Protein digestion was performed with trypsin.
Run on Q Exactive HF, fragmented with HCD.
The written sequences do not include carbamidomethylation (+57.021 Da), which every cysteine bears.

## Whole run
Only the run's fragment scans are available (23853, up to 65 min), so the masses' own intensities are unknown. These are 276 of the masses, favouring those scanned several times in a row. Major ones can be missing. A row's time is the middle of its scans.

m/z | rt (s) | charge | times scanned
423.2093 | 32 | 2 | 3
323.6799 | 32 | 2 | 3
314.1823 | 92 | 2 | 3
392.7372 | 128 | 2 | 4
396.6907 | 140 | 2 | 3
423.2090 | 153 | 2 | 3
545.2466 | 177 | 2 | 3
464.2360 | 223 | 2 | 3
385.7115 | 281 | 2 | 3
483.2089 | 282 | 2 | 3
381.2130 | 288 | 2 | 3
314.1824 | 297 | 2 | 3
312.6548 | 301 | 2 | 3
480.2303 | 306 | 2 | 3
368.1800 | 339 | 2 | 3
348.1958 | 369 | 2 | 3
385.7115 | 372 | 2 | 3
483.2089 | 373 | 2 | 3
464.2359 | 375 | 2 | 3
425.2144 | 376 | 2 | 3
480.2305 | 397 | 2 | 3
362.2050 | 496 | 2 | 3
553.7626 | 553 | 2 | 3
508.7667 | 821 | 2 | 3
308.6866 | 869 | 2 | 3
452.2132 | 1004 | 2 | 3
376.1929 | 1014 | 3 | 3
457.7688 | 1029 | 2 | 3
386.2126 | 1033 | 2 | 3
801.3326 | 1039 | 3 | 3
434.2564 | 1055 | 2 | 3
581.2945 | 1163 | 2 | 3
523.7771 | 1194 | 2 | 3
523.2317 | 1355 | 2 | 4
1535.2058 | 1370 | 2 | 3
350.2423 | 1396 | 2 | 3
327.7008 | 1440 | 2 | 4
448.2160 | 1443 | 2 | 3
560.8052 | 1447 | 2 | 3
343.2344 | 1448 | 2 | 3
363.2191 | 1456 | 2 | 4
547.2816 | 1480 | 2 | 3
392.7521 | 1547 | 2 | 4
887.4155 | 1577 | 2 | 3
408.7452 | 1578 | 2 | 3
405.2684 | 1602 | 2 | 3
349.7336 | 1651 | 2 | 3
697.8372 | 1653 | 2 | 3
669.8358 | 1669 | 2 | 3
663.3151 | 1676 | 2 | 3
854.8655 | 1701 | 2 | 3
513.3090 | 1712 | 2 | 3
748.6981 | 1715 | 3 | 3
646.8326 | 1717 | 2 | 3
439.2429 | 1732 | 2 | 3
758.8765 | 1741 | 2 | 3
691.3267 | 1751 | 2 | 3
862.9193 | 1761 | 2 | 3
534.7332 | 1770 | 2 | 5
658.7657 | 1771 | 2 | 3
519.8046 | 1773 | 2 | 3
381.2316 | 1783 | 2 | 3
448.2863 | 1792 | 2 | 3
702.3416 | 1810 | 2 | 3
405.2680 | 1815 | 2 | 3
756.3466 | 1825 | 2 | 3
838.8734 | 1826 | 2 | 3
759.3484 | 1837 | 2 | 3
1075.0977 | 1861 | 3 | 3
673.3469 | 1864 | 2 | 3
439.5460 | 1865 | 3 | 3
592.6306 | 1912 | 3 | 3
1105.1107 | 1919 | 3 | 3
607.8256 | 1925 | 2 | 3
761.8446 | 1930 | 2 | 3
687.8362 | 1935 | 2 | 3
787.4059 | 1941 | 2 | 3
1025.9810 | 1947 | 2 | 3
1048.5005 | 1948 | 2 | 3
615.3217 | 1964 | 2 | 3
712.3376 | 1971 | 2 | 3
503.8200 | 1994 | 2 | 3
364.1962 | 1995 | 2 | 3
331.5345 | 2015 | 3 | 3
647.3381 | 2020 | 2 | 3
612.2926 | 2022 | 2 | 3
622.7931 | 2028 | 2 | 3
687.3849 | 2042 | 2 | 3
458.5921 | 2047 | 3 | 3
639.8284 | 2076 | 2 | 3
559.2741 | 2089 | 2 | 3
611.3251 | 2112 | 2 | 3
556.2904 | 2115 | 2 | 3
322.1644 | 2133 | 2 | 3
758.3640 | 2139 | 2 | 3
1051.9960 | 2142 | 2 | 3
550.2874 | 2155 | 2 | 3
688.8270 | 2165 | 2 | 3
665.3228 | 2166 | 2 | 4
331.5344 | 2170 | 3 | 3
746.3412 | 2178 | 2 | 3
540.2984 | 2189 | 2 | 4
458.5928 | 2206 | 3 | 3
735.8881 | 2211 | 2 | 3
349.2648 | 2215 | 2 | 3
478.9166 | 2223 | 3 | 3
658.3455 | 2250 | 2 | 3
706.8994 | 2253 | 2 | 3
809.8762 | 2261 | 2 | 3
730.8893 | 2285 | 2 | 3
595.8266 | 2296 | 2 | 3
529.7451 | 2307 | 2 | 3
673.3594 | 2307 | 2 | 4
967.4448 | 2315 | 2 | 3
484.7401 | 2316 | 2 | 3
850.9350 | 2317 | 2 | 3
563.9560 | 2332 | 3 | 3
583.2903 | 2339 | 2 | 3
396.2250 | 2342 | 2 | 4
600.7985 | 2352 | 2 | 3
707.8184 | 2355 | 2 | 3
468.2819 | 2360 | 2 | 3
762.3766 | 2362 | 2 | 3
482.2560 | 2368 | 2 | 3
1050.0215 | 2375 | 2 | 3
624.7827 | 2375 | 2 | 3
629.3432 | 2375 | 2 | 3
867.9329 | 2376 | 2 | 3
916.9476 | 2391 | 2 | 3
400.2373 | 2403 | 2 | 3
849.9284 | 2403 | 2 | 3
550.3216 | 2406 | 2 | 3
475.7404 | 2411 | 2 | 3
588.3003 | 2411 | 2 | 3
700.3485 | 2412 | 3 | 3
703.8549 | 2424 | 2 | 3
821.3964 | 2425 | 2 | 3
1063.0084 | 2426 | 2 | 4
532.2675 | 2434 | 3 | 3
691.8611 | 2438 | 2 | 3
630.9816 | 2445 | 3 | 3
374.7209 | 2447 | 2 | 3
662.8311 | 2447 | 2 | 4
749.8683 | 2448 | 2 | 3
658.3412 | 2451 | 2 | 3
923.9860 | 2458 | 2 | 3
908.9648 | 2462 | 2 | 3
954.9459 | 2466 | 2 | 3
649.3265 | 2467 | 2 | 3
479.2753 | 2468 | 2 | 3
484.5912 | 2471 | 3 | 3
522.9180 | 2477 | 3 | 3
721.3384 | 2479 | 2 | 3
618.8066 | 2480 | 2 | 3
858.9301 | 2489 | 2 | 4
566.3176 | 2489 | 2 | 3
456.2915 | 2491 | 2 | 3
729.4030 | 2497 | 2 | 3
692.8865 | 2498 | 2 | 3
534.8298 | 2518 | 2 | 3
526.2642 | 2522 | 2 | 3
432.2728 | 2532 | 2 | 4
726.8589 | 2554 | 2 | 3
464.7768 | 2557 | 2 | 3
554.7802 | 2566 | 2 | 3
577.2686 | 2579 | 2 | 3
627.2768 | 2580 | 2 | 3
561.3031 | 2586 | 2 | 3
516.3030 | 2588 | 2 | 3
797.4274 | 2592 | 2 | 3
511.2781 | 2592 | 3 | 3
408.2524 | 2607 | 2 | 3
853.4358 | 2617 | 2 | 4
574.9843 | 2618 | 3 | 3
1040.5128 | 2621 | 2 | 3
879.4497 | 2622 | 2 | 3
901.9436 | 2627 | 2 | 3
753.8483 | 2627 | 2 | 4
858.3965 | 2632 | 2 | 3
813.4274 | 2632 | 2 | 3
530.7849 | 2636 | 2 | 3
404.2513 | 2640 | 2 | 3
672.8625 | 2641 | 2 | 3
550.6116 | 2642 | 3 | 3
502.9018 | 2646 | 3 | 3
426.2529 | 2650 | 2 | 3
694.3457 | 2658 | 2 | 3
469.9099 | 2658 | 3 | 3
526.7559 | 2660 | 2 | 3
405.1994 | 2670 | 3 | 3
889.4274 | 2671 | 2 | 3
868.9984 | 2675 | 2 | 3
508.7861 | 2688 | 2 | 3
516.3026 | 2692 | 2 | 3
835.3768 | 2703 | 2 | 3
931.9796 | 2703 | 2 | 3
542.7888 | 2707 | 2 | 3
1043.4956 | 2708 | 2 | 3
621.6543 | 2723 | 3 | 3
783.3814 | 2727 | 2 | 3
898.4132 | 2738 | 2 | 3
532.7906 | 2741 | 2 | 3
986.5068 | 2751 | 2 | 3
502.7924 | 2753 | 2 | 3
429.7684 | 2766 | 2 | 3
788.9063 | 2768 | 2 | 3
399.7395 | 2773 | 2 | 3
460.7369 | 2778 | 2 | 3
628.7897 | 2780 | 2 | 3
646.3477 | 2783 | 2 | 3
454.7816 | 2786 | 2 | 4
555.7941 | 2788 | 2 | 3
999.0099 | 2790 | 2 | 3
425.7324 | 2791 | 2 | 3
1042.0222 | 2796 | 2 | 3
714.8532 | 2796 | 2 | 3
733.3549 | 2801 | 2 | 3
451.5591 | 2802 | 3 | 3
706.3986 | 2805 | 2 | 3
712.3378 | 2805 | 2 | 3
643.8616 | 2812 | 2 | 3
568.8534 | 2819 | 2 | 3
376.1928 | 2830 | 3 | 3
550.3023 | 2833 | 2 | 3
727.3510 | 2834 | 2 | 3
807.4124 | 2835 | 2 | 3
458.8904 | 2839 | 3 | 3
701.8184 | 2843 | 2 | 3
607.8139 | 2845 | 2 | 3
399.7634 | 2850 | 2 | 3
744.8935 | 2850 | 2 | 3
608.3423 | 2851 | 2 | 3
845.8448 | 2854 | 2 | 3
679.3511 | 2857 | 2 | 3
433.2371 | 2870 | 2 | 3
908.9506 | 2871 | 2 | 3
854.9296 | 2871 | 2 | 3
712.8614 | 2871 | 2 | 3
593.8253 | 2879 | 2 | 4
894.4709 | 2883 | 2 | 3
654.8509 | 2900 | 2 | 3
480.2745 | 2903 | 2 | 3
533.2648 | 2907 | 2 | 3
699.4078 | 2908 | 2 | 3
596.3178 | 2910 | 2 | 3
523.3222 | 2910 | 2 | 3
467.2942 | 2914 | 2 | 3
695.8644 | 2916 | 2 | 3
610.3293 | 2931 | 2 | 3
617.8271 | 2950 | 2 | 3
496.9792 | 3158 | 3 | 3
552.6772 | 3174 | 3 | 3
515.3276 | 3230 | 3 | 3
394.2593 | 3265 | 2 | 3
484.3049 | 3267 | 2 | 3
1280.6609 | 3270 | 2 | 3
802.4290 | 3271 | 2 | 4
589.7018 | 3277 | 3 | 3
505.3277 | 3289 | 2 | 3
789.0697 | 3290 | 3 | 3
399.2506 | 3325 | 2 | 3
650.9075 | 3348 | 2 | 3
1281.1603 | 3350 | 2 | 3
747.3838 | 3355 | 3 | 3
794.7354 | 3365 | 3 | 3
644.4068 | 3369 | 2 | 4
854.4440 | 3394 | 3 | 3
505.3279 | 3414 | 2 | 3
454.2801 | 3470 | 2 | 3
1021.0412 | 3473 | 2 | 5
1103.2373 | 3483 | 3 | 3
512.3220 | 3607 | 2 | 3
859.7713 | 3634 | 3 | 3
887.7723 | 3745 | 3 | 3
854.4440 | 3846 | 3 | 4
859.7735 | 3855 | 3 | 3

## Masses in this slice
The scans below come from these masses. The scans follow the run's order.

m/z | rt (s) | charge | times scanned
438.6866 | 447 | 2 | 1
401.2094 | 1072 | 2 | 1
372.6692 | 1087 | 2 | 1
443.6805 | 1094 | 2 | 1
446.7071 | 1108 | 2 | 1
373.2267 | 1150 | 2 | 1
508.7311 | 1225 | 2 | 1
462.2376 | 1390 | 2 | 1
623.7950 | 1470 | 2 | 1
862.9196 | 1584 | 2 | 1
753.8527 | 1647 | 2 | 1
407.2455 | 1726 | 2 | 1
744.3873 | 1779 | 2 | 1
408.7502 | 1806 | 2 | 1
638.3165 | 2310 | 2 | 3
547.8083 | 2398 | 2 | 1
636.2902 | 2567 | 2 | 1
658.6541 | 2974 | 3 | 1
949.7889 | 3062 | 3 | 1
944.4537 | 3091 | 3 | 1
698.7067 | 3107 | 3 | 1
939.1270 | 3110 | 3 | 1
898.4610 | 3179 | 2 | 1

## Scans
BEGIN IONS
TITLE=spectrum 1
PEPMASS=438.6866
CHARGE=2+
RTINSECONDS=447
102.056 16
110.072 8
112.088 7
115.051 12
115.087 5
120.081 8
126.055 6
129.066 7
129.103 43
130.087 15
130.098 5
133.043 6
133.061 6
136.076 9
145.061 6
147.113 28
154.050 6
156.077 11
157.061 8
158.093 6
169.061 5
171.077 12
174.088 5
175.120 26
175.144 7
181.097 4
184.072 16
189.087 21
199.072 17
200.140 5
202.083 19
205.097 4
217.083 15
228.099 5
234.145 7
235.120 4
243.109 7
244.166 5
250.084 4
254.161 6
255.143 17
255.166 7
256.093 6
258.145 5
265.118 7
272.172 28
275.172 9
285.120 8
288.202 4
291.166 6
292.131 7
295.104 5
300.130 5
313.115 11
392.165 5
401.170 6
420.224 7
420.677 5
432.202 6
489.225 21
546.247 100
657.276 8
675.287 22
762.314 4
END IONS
Annotated peaks:
102.056,imm(E)
112.088,imm(R-17)
115.051,b2
133.043,imm(C(cam))
145.061,internal GS
158.093,y1-17
174.088,a3
175.120,y1
184.072,b3-18
189.087,internal SE-28
199.072,internal SE-18
202.083,b3
217.083,internal SE
254.161,y2-18
255.143,y2-17
272.172,y2
313.115,b4-18
401.170,y8-18^2
432.202,y3
489.225,y4
546.247,y5
657.276,y6-18
675.287,y6
Best hit: GGSEGGCPR (99%)

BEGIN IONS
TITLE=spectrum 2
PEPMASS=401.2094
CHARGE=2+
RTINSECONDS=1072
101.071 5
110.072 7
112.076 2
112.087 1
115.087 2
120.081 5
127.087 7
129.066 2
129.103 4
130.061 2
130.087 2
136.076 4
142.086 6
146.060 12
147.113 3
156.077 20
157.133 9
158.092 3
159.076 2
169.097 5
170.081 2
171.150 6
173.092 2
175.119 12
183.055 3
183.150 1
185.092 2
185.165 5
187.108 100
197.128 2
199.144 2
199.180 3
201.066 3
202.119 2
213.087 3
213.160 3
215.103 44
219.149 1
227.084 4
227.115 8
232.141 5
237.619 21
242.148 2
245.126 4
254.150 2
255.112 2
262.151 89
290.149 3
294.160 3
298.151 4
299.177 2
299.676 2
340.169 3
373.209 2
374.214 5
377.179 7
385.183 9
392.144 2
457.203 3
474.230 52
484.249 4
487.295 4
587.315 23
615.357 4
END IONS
Annotated peaks:
112.087,imm(R-17)
158.092,y1-17
175.119,y1
185.092,internal PD-28
185.165,internal VL-28
187.108,a2
213.087,internal PD
213.160,internal VL
215.103,b2
237.619,y4^2
245.126,y2-17
262.151,y2
294.160,y5^2
377.179,y3
457.203,y4-17
474.230,y4
587.315,y5
Best hit: DVLPDSR (99%)

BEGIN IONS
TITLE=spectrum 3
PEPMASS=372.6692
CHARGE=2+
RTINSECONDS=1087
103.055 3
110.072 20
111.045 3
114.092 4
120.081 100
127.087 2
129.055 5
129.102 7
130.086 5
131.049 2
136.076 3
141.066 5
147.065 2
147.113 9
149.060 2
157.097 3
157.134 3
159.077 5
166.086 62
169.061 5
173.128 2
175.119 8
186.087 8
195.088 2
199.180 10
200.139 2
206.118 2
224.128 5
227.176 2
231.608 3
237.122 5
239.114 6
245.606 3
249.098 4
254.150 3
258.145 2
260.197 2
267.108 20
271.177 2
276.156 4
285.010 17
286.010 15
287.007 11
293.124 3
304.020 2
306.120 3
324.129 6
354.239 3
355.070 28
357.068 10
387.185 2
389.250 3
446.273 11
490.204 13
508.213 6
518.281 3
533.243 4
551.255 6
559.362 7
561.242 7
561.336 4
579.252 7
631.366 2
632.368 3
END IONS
Annotated peaks:
110.072,imm(H)
120.081,imm(F)
141.066,internal SA-18
159.077,internal SA
166.086,y1
237.122,y2
239.114,a2
245.606,b5-18^2
249.098,b2-18
267.108,b2
306.120,b3-18
324.129,b3
490.204,b5-18
508.213,b5
551.255,a6
561.242,b6-18
579.252,b6
Best hit: HEGPSAF (80%); else another sequence or form (20%)

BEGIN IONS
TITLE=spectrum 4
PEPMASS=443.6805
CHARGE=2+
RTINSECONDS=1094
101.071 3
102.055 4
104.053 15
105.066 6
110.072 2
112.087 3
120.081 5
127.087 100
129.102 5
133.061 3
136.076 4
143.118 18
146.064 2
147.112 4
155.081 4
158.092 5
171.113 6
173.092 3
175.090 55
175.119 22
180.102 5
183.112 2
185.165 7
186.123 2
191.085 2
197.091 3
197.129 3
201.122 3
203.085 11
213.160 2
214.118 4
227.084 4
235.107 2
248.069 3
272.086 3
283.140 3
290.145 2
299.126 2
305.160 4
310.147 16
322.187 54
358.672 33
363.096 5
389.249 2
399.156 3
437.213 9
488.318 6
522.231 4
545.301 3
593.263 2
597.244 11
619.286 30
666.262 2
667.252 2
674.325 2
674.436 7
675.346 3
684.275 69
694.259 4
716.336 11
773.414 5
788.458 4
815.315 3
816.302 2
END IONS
Annotated peaks:
104.053,imm(M)
112.087,imm(R-17)
120.081,imm(F)
158.092,y1-17
175.090,a2
175.119,y1
203.085,b2
248.069,internal SC
299.126,y4^2
305.160,y2-17
322.187,y2
363.096,internal SCD
399.156,y6-18^2
437.213,y3
597.244,y4
666.262,y5-18
667.252,y5-17
684.275,y5
815.315,y6
Best hit: AMSCDFR (99%)

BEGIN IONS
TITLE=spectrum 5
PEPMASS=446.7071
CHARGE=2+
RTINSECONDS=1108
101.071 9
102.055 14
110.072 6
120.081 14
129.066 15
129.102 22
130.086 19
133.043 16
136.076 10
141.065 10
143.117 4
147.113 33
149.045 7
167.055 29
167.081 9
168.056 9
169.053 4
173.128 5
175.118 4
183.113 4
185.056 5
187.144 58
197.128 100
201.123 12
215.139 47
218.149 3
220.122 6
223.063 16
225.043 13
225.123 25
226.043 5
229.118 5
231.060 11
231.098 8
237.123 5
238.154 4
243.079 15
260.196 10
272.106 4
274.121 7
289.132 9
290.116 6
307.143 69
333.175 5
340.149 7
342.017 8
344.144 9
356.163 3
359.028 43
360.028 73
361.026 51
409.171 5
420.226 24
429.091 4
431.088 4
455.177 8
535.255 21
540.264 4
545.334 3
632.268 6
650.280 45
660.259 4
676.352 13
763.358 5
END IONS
Annotated peaks:
102.055,a1
129.102,y1-18
130.086,y1-17
133.043,imm(C(cam))
147.113,y1
215.139,a2
225.123,b2-18
289.132,y2-18
290.116,y2-17
307.143,y2
340.149,b3-18
344.144,internal LDD
420.226,y3
455.177,b4-18
535.255,y4
632.268,y5-18
650.280,y5
763.358,y6
Best hit: ELDDICK (99%)

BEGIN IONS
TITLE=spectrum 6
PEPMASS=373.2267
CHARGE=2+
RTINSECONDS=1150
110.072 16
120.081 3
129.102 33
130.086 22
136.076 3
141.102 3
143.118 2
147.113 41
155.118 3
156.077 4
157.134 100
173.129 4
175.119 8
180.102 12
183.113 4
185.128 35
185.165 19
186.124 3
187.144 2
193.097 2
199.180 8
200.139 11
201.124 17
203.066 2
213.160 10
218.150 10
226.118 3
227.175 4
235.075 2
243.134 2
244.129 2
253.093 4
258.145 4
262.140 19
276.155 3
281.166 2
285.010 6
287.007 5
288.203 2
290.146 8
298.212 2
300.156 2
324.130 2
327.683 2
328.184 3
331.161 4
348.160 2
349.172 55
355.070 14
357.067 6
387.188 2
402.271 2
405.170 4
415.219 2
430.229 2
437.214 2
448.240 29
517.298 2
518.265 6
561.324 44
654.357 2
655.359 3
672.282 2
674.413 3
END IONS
Annotated peaks:
129.102,y1-18
130.086,y1-17
147.113,y1
157.134,a2
185.128,b2
185.165,internal LV-28
199.180,internal LL-28
203.066,internal SD
213.160,internal LV
227.175,internal LL
244.129,y2-18
262.140,y2
281.166,y5^2
298.212,b3
331.161,y3-18
349.172,y3
415.219,internal LVSD
430.229,y4-18
448.240,y4
561.324,y5
674.413,y6
Best hit: ALLVSDK (99%)

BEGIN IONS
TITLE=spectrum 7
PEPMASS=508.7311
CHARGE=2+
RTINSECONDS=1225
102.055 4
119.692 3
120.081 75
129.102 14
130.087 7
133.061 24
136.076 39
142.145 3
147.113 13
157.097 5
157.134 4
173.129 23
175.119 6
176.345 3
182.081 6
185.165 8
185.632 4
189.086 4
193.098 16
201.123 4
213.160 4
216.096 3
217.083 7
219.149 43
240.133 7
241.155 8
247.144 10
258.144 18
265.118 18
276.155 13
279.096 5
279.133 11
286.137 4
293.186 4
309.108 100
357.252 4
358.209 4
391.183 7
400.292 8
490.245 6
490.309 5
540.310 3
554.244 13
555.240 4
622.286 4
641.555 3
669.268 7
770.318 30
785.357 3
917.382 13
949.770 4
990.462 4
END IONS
Annotated peaks:
102.055,imm(E)
120.081,imm(F)
129.102,y1-18
130.087,y1-17
136.076,imm(Y)
147.113,y1
189.086,internal TD-28
217.083,internal TD
219.149,a2
247.144,b2
258.144,y2-18
276.155,y2
279.096,internal DY
391.183,y3
554.244,y4
669.268,y5
770.318,y6
917.382,y7
Best hit: VFTDYN[Deamidated]EK (99%)

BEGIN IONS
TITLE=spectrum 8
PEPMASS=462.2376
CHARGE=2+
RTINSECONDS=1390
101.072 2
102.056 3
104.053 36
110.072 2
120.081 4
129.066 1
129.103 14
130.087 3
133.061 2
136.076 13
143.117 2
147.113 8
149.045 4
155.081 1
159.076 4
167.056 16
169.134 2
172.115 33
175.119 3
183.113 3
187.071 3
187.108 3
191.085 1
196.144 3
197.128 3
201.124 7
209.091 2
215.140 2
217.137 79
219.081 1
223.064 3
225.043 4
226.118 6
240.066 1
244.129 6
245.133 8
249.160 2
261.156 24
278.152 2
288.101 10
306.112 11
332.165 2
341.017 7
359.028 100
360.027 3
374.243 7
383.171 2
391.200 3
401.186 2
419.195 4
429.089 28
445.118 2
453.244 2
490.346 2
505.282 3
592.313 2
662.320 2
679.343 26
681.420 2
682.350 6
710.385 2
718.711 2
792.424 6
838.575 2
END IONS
Annotated peaks:
104.053,imm(M)
129.103,y1-18
130.087,y1-17
147.113,y1
217.137,a2
244.129,y2-17
245.133,b2
261.156,y2
288.101,internal SSM-18
306.112,internal SSM
332.165,b3
374.243,y3
391.200,a4
401.186,b4-18
419.195,b4
505.282,y4
592.313,y5
662.320,y6-17
679.343,y6
792.424,y7
Best hit: MISSMINK (99%)

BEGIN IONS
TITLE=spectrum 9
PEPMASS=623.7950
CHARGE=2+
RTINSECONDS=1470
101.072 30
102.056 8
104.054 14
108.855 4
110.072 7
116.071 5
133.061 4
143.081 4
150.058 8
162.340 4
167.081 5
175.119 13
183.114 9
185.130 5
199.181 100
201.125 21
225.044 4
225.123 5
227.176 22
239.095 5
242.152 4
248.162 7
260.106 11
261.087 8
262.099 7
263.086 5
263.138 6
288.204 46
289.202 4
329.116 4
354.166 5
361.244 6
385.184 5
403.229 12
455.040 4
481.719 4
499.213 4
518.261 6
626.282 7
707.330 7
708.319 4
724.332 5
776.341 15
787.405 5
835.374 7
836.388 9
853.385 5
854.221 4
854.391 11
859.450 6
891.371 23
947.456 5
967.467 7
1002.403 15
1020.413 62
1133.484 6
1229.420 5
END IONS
Annotated peaks:
102.056,imm(E)
175.119,y1
199.181,a2
227.176,b2
288.204,y2
403.229,y3
518.261,y4
776.341,y6
891.371,y7
1002.403,y8-18
1020.413,y8
Best hit: LIEDEEDDIR (99%)

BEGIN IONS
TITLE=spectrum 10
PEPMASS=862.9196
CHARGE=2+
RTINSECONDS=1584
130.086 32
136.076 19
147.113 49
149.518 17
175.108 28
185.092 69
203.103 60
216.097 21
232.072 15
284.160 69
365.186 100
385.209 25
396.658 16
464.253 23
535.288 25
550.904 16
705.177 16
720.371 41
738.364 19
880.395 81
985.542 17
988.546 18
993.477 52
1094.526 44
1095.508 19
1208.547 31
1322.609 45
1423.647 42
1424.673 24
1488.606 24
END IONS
Annotated peaks:
130.086,y1-17
147.113,y1
175.108,a2
185.092,b2-18
203.103,b2
216.097,internal TN
284.160,b3-18
365.186,y3
385.209,b4-18
464.253,y4
535.288,y5
720.371,y7
880.395,y8
993.477,y9
1094.526,y10
1322.609,y12
1423.647,y13
Best hit: TTVTNNTICGQAVSMK (99%)

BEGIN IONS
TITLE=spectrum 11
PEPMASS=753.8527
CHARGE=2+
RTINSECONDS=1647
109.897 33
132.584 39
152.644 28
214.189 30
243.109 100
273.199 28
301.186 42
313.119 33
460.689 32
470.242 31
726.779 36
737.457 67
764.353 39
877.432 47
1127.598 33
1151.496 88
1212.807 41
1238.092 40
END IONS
Annotated peaks:
243.109,b3
301.186,y3
764.353,y7
877.432,y8
1151.496,y10
Best hit: AGNLCNLNYGEGPK (90%)

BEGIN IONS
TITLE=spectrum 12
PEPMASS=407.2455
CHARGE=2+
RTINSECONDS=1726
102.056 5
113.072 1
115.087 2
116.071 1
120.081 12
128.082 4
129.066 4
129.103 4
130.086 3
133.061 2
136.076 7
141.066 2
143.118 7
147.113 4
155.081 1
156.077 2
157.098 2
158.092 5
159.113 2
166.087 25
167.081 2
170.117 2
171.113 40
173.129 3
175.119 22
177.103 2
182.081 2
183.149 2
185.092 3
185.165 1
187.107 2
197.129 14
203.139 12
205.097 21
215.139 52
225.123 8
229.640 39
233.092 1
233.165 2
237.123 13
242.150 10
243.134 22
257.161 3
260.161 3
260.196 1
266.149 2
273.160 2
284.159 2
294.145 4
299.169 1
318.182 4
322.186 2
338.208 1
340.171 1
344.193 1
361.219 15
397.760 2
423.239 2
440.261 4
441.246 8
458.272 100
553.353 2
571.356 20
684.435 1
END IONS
Annotated peaks:
102.056,a1
157.098,internal PS-28
158.092,y1-17
159.113,internal SV-28
167.081,internal PS-18
175.119,y1
185.092,internal PS
187.107,internal SV
215.139,a2
225.123,b2-18
229.640,y4^2
243.134,b2
257.161,y2-17
266.149,internal PSV-18
284.159,internal PSV
338.208,b3-18
344.193,y3-17
361.219,y3
440.261,y4-18
441.246,y4-17
458.272,y4
571.356,y5
684.435,y6
Best hit: ELLPSVR (98%)

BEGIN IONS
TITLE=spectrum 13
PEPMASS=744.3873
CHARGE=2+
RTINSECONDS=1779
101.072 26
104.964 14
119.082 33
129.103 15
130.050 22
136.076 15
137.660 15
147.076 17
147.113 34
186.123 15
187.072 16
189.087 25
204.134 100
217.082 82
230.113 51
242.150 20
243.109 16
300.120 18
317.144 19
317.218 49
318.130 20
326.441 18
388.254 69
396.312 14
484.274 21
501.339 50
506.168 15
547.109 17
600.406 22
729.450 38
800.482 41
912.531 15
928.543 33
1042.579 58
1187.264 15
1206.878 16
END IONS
Annotated peaks:
101.072,imm(Q)
129.103,y1-18
147.113,y1
186.123,y2-18
189.087,a2
204.134,y2
217.082,b2
230.113,internal TQ
242.150,internal ALG
243.109,internal QN
300.120,b3-18
317.218,y3
318.130,b3
388.254,y4
501.339,y5
600.406,y6
729.450,y7
800.482,y8
928.543,y9
1042.579,y10
Best hit: TDTQNQAEVIALGK (99%)

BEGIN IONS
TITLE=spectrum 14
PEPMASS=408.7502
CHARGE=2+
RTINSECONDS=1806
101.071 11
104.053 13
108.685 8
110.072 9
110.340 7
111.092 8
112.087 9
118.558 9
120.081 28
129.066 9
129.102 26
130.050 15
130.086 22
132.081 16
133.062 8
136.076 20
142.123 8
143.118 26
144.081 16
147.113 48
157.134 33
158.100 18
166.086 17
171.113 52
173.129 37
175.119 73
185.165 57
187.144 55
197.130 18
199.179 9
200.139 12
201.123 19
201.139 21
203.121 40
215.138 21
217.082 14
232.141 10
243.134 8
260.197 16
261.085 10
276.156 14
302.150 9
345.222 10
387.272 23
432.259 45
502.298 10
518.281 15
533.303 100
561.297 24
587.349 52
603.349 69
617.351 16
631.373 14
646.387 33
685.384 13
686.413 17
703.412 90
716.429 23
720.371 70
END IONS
Annotated peaks:
112.087,imm(R-17)
143.118,a2
171.113,b2
175.119,y1
232.141,y2
345.222,y3
432.259,y4
533.303,y5
646.387,y6
703.412,y7
Best hit: LGLTSIGR (99%)

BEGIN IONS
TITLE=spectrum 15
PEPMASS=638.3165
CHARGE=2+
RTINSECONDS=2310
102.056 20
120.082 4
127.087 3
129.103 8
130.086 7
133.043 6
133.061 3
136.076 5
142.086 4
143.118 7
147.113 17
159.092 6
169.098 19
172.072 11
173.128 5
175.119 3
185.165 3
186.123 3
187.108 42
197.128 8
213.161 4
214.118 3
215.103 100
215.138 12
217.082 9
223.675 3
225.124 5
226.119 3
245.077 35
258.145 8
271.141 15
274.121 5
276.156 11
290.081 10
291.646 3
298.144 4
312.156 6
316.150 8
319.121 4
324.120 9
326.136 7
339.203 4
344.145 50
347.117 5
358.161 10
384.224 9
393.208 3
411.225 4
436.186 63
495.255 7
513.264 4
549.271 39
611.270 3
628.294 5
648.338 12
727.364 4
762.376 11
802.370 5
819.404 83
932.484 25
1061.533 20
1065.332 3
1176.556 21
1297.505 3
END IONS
Annotated peaks:
102.056,imm(E)
129.103,y1-18
130.086,y1-17
133.043,imm(C(cam))
147.113,y1
172.072,internal GN
185.165,internal VI-28
186.123,internal NV-28
187.108,a2
213.161,internal VI
214.118,internal NV
215.103,b2
217.082,internal DE-28
245.077,internal DE
258.145,y2-18
271.141,internal GNV
274.121,internal IC
276.156,y2
290.081,internal CE
316.150,a3
326.136,b3-18
344.145,b3
358.161,internal DEL
384.224,internal LGNV
436.186,y3
549.271,y4
611.270,b6-17
628.294,b6
648.338,y5
727.364,b7
762.376,y6
802.370,y7-17
819.404,y7
932.484,y8
1061.533,y9
1176.556,y10
Best hit: VDELGNVICEK (99%)

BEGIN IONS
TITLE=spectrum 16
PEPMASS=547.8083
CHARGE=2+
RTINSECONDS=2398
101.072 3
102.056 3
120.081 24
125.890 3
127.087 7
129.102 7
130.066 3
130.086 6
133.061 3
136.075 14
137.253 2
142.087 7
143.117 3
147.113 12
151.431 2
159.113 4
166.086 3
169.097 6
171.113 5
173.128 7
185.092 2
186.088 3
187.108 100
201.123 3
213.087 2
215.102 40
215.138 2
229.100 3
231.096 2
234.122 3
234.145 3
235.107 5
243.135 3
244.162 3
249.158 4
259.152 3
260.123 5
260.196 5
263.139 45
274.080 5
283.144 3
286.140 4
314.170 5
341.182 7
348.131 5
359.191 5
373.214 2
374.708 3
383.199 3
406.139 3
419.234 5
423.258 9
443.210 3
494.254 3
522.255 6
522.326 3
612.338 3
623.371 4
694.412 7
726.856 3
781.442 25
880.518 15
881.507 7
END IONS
Annotated peaks:
129.102,y1-18
130.086,y1-17
136.075,imm(Y)
147.113,y1
173.128,internal TV-28
187.108,a2
201.123,internal TV
215.102,b2
260.123,internal SAT
260.196,y2
263.139,internal VY
314.170,b3
359.191,internal VSAT
423.258,y3
522.326,y4
623.371,y5
694.412,y6
781.442,y7
880.518,y8
Best hit: DVVSATVYIK (99%)

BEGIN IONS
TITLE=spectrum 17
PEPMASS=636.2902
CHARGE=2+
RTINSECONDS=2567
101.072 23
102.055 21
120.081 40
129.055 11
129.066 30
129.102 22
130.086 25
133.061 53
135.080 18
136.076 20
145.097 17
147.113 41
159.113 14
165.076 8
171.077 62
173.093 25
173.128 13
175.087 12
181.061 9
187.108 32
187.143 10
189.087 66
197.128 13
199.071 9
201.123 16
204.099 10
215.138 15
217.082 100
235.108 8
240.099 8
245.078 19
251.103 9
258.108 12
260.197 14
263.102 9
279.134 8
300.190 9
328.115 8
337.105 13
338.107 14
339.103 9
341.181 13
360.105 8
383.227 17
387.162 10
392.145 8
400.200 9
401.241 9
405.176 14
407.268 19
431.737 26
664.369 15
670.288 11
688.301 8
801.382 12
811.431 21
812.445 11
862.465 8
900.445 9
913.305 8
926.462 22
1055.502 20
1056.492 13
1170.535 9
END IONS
Annotated peaks:
101.072,imm(Q)
102.055,imm(E)
120.081,imm(F)
129.102,y1-18
130.086,y1-17
147.113,y1
189.087,a2
199.071,b2-18
217.082,b2
260.197,y2
328.115,b3-18
360.105,internal DED
392.145,internal EDF
405.176,internal FEQ
407.268,y3
664.369,y5
811.431,y6
926.462,y7
1055.502,y8
1170.535,y9
Best hit: TDEDFEQFIK (99%)

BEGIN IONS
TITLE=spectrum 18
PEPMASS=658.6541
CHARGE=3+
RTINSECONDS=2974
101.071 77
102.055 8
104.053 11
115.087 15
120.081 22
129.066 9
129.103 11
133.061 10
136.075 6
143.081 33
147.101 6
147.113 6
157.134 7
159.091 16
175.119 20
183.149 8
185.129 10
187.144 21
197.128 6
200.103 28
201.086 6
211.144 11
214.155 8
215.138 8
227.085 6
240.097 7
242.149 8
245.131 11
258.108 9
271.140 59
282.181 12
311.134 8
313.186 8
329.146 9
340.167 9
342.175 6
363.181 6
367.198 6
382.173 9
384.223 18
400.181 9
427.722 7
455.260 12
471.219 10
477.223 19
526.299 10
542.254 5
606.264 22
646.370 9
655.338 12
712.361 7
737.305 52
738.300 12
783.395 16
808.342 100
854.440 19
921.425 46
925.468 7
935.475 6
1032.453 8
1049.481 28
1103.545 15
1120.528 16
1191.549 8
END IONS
Annotated peaks:
101.071,imm(Q)
102.055,imm(E)
104.053,imm(M)
115.087,a2
143.081,b2
157.134,internal IA-28
175.119,y1
185.129,internal IA
200.103,internal AQ
201.086,internal AE
214.155,internal QI-28
240.097,internal EQ-18
242.149,internal QI
258.108,internal EQ
271.140,b3
311.134,internal AEQ-18
313.186,internal AQI
329.146,internal AEQ
363.181,y3
367.198,b4-17
384.223,b4
400.181,internal AAEQ
455.260,b5
477.223,y4
526.299,b6
606.264,y5
655.338,b7
737.305,y6
783.395,b8
808.342,y7
854.440,b9
921.425,y8
925.468,b10
1032.453,y9-17
1049.481,y9
1120.528,y10
1191.549,y11
Best hit: AAQIAAEQAAQIAMENGMR (99%)

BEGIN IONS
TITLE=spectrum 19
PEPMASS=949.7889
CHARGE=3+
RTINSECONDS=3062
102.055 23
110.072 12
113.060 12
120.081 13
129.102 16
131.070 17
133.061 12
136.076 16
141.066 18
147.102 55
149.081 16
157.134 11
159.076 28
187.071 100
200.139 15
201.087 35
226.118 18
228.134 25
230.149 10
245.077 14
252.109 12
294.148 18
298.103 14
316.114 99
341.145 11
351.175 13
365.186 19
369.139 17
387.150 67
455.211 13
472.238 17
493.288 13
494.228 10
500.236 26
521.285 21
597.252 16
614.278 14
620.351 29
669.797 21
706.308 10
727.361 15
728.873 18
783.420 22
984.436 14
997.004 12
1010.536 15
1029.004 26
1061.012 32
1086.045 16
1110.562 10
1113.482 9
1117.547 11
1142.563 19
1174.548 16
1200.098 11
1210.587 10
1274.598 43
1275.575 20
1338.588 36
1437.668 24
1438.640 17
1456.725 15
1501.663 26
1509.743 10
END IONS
Annotated peaks:
102.055,imm(E)
110.072,imm(H)
129.102,y1-18
136.076,imm(Y)
159.076,a2
187.071,b2
200.139,internal LN-28
201.087,internal EA
226.118,internal PQ
228.134,internal LN
230.149,y2-64
245.077,internal DE
252.109,internal NH
294.148,y2
298.103,b3-18
316.114,b3
351.175,internal VNH
365.186,y3
369.139,b4-18
387.150,b4
472.238,a5
494.228,y4
500.236,b5
597.252,b6-17
614.278,b6
669.797,y11^2
706.308,y6-64
727.361,b7
984.436,y8
1029.004,y18-64^2
1061.012,y18^2
1113.482,y9
1117.547,y19^2
1274.598,y11-64
1338.588,y11
1501.663,y12
Best hit: ADEALNIGLVNHVYPQETLM[Oxidation]EEAM[Oxidation]K (99%)

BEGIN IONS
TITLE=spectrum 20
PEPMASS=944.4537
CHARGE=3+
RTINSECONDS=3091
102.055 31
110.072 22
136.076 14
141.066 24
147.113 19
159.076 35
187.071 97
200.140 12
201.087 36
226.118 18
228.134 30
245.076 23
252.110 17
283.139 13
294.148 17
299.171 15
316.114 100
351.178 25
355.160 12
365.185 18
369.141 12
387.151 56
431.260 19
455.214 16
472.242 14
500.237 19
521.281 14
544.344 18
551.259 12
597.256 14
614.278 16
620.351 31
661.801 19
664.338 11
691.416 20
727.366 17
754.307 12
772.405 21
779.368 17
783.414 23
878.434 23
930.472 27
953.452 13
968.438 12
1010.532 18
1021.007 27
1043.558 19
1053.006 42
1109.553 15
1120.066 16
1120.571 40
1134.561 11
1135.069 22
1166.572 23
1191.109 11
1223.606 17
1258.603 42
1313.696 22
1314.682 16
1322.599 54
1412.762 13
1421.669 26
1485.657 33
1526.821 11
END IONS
Against scan 19, the neutral mass is about 16.01 Da lighter. The peaks in common include scan 19's b2, b3, b4, b5, b6, b7, y2 and y3. Shifted by that mass, divided by the ion's charge: scan 19's y8 to 968.438, y11 to 1322.599, y11^2 to 661.801, y12 to 1485.657, y18^2 to 1053.006.
Annotated peaks:
102.055,imm(E)
110.072,imm(H)
136.076,imm(Y)
147.113,y1
159.076,a2
187.071,b2
200.140,internal LN-28
201.087,internal EA
226.118,internal PQ
228.134,internal LN
245.076,internal DE
252.110,internal NH
294.148,y2
299.171,internal ALN
316.114,b3
351.178,internal VNH
355.160,internal PQE
365.185,y3
369.141,b4-18
387.151,b4
472.242,a5
500.237,b5
597.256,b6-17
614.278,b6
661.801,y11^2
727.366,b7
754.307,y6
968.438,y8
1021.007,y18-64^2
1053.006,y18^2
1109.553,y19^2
1166.572,y20^2
1258.603,y11-64
1322.599,y11
1421.669,y12-64
1485.657,y12
Best hit: ADEALNIGLVNHVYPQETLMEEAM[Oxidation]K (98%)

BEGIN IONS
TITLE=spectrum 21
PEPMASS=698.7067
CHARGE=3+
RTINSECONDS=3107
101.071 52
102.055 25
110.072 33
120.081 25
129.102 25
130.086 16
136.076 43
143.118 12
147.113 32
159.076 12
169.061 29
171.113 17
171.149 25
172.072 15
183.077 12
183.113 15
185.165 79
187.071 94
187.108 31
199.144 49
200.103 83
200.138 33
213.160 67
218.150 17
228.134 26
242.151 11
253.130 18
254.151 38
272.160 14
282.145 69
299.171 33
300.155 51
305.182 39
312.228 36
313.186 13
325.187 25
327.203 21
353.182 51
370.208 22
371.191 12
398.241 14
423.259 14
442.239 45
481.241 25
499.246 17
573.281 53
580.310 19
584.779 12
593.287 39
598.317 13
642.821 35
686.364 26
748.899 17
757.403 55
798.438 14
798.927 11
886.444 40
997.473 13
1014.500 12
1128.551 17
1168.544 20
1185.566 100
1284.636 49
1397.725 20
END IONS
Annotated peaks:
101.071,imm(Q)
102.055,a1
110.072,imm(H)
129.102,y1-18
130.086,y1-17
143.118,internal GL-28
147.113,y1
159.076,a2
169.061,b2-18
171.113,internal GL
171.149,internal VV-28
172.072,internal GN
185.165,internal VL-28
187.071,b2
199.144,internal VV
200.103,internal AQ
200.138,y2-18
213.160,internal VL
218.150,y2
228.134,internal QV
242.151,internal GLA
272.160,a3
282.145,b3-18
299.171,internal AQV
300.155,b3
305.182,y3
312.228,internal VVL
313.186,internal LAQ
327.203,internal QVV
353.182,b4-18
370.208,internal GLAQ
371.191,b4
398.241,internal AQVV
442.239,y4
481.241,b5-18
499.246,b5
573.281,y5
580.310,b6-18
584.779,y11-17^2
593.287,y11^2
598.317,b6
642.821,y12^2
686.364,y6
748.899,y14^2
757.403,y7
798.438,y15^2
886.444,y8
997.473,y9-17
1014.500,y9
1128.551,y10
1168.544,y11-17
1185.566,y11
1284.636,y12
1397.725,y13
Best hit: EGLAQVVLVGNQEAIMHSAK (99%)

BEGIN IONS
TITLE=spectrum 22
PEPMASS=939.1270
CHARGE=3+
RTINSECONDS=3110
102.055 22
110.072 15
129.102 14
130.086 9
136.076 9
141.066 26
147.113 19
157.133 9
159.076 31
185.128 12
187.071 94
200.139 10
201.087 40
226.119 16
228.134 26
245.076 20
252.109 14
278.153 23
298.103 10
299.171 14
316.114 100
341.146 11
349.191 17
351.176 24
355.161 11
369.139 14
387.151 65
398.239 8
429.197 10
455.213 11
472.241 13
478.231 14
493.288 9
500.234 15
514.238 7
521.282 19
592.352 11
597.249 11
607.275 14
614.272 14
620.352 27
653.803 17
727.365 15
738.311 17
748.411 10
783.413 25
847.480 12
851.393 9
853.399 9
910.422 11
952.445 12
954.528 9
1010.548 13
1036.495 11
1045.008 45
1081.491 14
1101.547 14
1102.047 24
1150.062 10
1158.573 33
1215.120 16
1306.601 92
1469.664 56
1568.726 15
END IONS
Against scan 20, this peptide measures about 15.98 Da lighter. The peaks in common include that scan's b2, b3, b4, b5, b6, b7 and y1. Shifted by that mass, divided by the ion's charge: that scan's y6 to 738.311, y8 to 952.445, y11 to 1306.601, y11^2 to 653.803, y12 to 1469.664.
Annotated peaks:
102.055,imm(E)
110.072,imm(H)
129.102,y1-18
130.086,y1-17
136.076,imm(Y)
147.113,y1
157.133,internal AL-28
159.076,a2
185.128,internal AL
187.071,b2
200.139,internal LN-28
201.087,internal EA
226.119,internal PQ
228.134,internal LN
245.076,internal DE
252.109,internal NH
278.153,y2
298.103,b3-18
299.171,internal ALN
316.114,b3
349.191,y3
351.176,internal VNH
355.161,internal PQE
369.139,b4-18
387.151,b4
398.239,internal LNIG
429.197,internal DEAL
472.241,a5
478.231,y4
500.234,b5
514.238,internal NHVY
597.249,b6-17
607.275,y5
614.272,b6
653.803,y11^2
727.365,b7
738.311,y6
851.393,y7
853.399,y14^2
910.422,y15^2
952.445,y8
1036.495,y18-17^2
1045.008,y18^2
1081.491,y9
1101.547,y19^2
1102.047,y19^2 iso1
1150.062,y20-17^2
1158.573,y20^2
1215.120,y21^2
1306.601,y11
1469.664,y12
1568.726,y13
Best hit: ADEALNIGLVNHVYPQETLMEEAMK (99%)

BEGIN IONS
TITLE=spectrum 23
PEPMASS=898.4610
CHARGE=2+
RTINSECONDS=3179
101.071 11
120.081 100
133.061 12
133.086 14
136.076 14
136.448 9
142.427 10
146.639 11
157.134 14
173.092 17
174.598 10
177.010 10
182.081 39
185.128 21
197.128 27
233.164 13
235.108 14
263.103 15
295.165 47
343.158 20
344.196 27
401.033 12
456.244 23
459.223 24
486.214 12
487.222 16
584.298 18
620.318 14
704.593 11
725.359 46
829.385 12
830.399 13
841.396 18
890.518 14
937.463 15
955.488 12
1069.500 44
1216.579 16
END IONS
Annotated peaks: no ion series assigned
Best hit: unidentified

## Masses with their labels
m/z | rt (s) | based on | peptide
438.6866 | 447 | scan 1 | GGSEGGCPR
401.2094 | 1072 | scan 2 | DVLPDSR
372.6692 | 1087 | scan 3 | HEGPSAF (uncertain)
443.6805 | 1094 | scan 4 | AMSCDFR
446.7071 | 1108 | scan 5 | ELDDICK
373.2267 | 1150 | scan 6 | ALLVSDK
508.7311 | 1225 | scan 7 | VFTDYN[Deamidated]EK
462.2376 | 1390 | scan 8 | MISSMINK
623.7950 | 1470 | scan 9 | LIEDEEDDIR
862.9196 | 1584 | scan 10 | TTVTNNTICGQAVSMK
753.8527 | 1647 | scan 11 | AGNLCNLNYGEGPK
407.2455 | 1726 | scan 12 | ELLPSVR
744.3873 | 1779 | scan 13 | TDTQNQAEVIALGK
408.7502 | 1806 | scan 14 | LGLTSIGR
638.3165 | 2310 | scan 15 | VDELGNVICEK
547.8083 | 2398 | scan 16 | DVVSATVYIK
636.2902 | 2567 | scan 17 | TDEDFEQFIK
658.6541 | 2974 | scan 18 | AAQIAAEQAAQIAMENGMR
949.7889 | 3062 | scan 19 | ADEALNIGLVNHVYPQETLM[Oxidation]EEAM[Oxidation]K
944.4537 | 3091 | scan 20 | ADEALNIGLVNHVYPQETLMEEAM[Oxidation]K
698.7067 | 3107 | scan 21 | EGLAQVVLVGNQEAIMHSAK
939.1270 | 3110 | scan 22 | ADEALNIGLVNHVYPQETLMEEAMK
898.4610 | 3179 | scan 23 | not assigned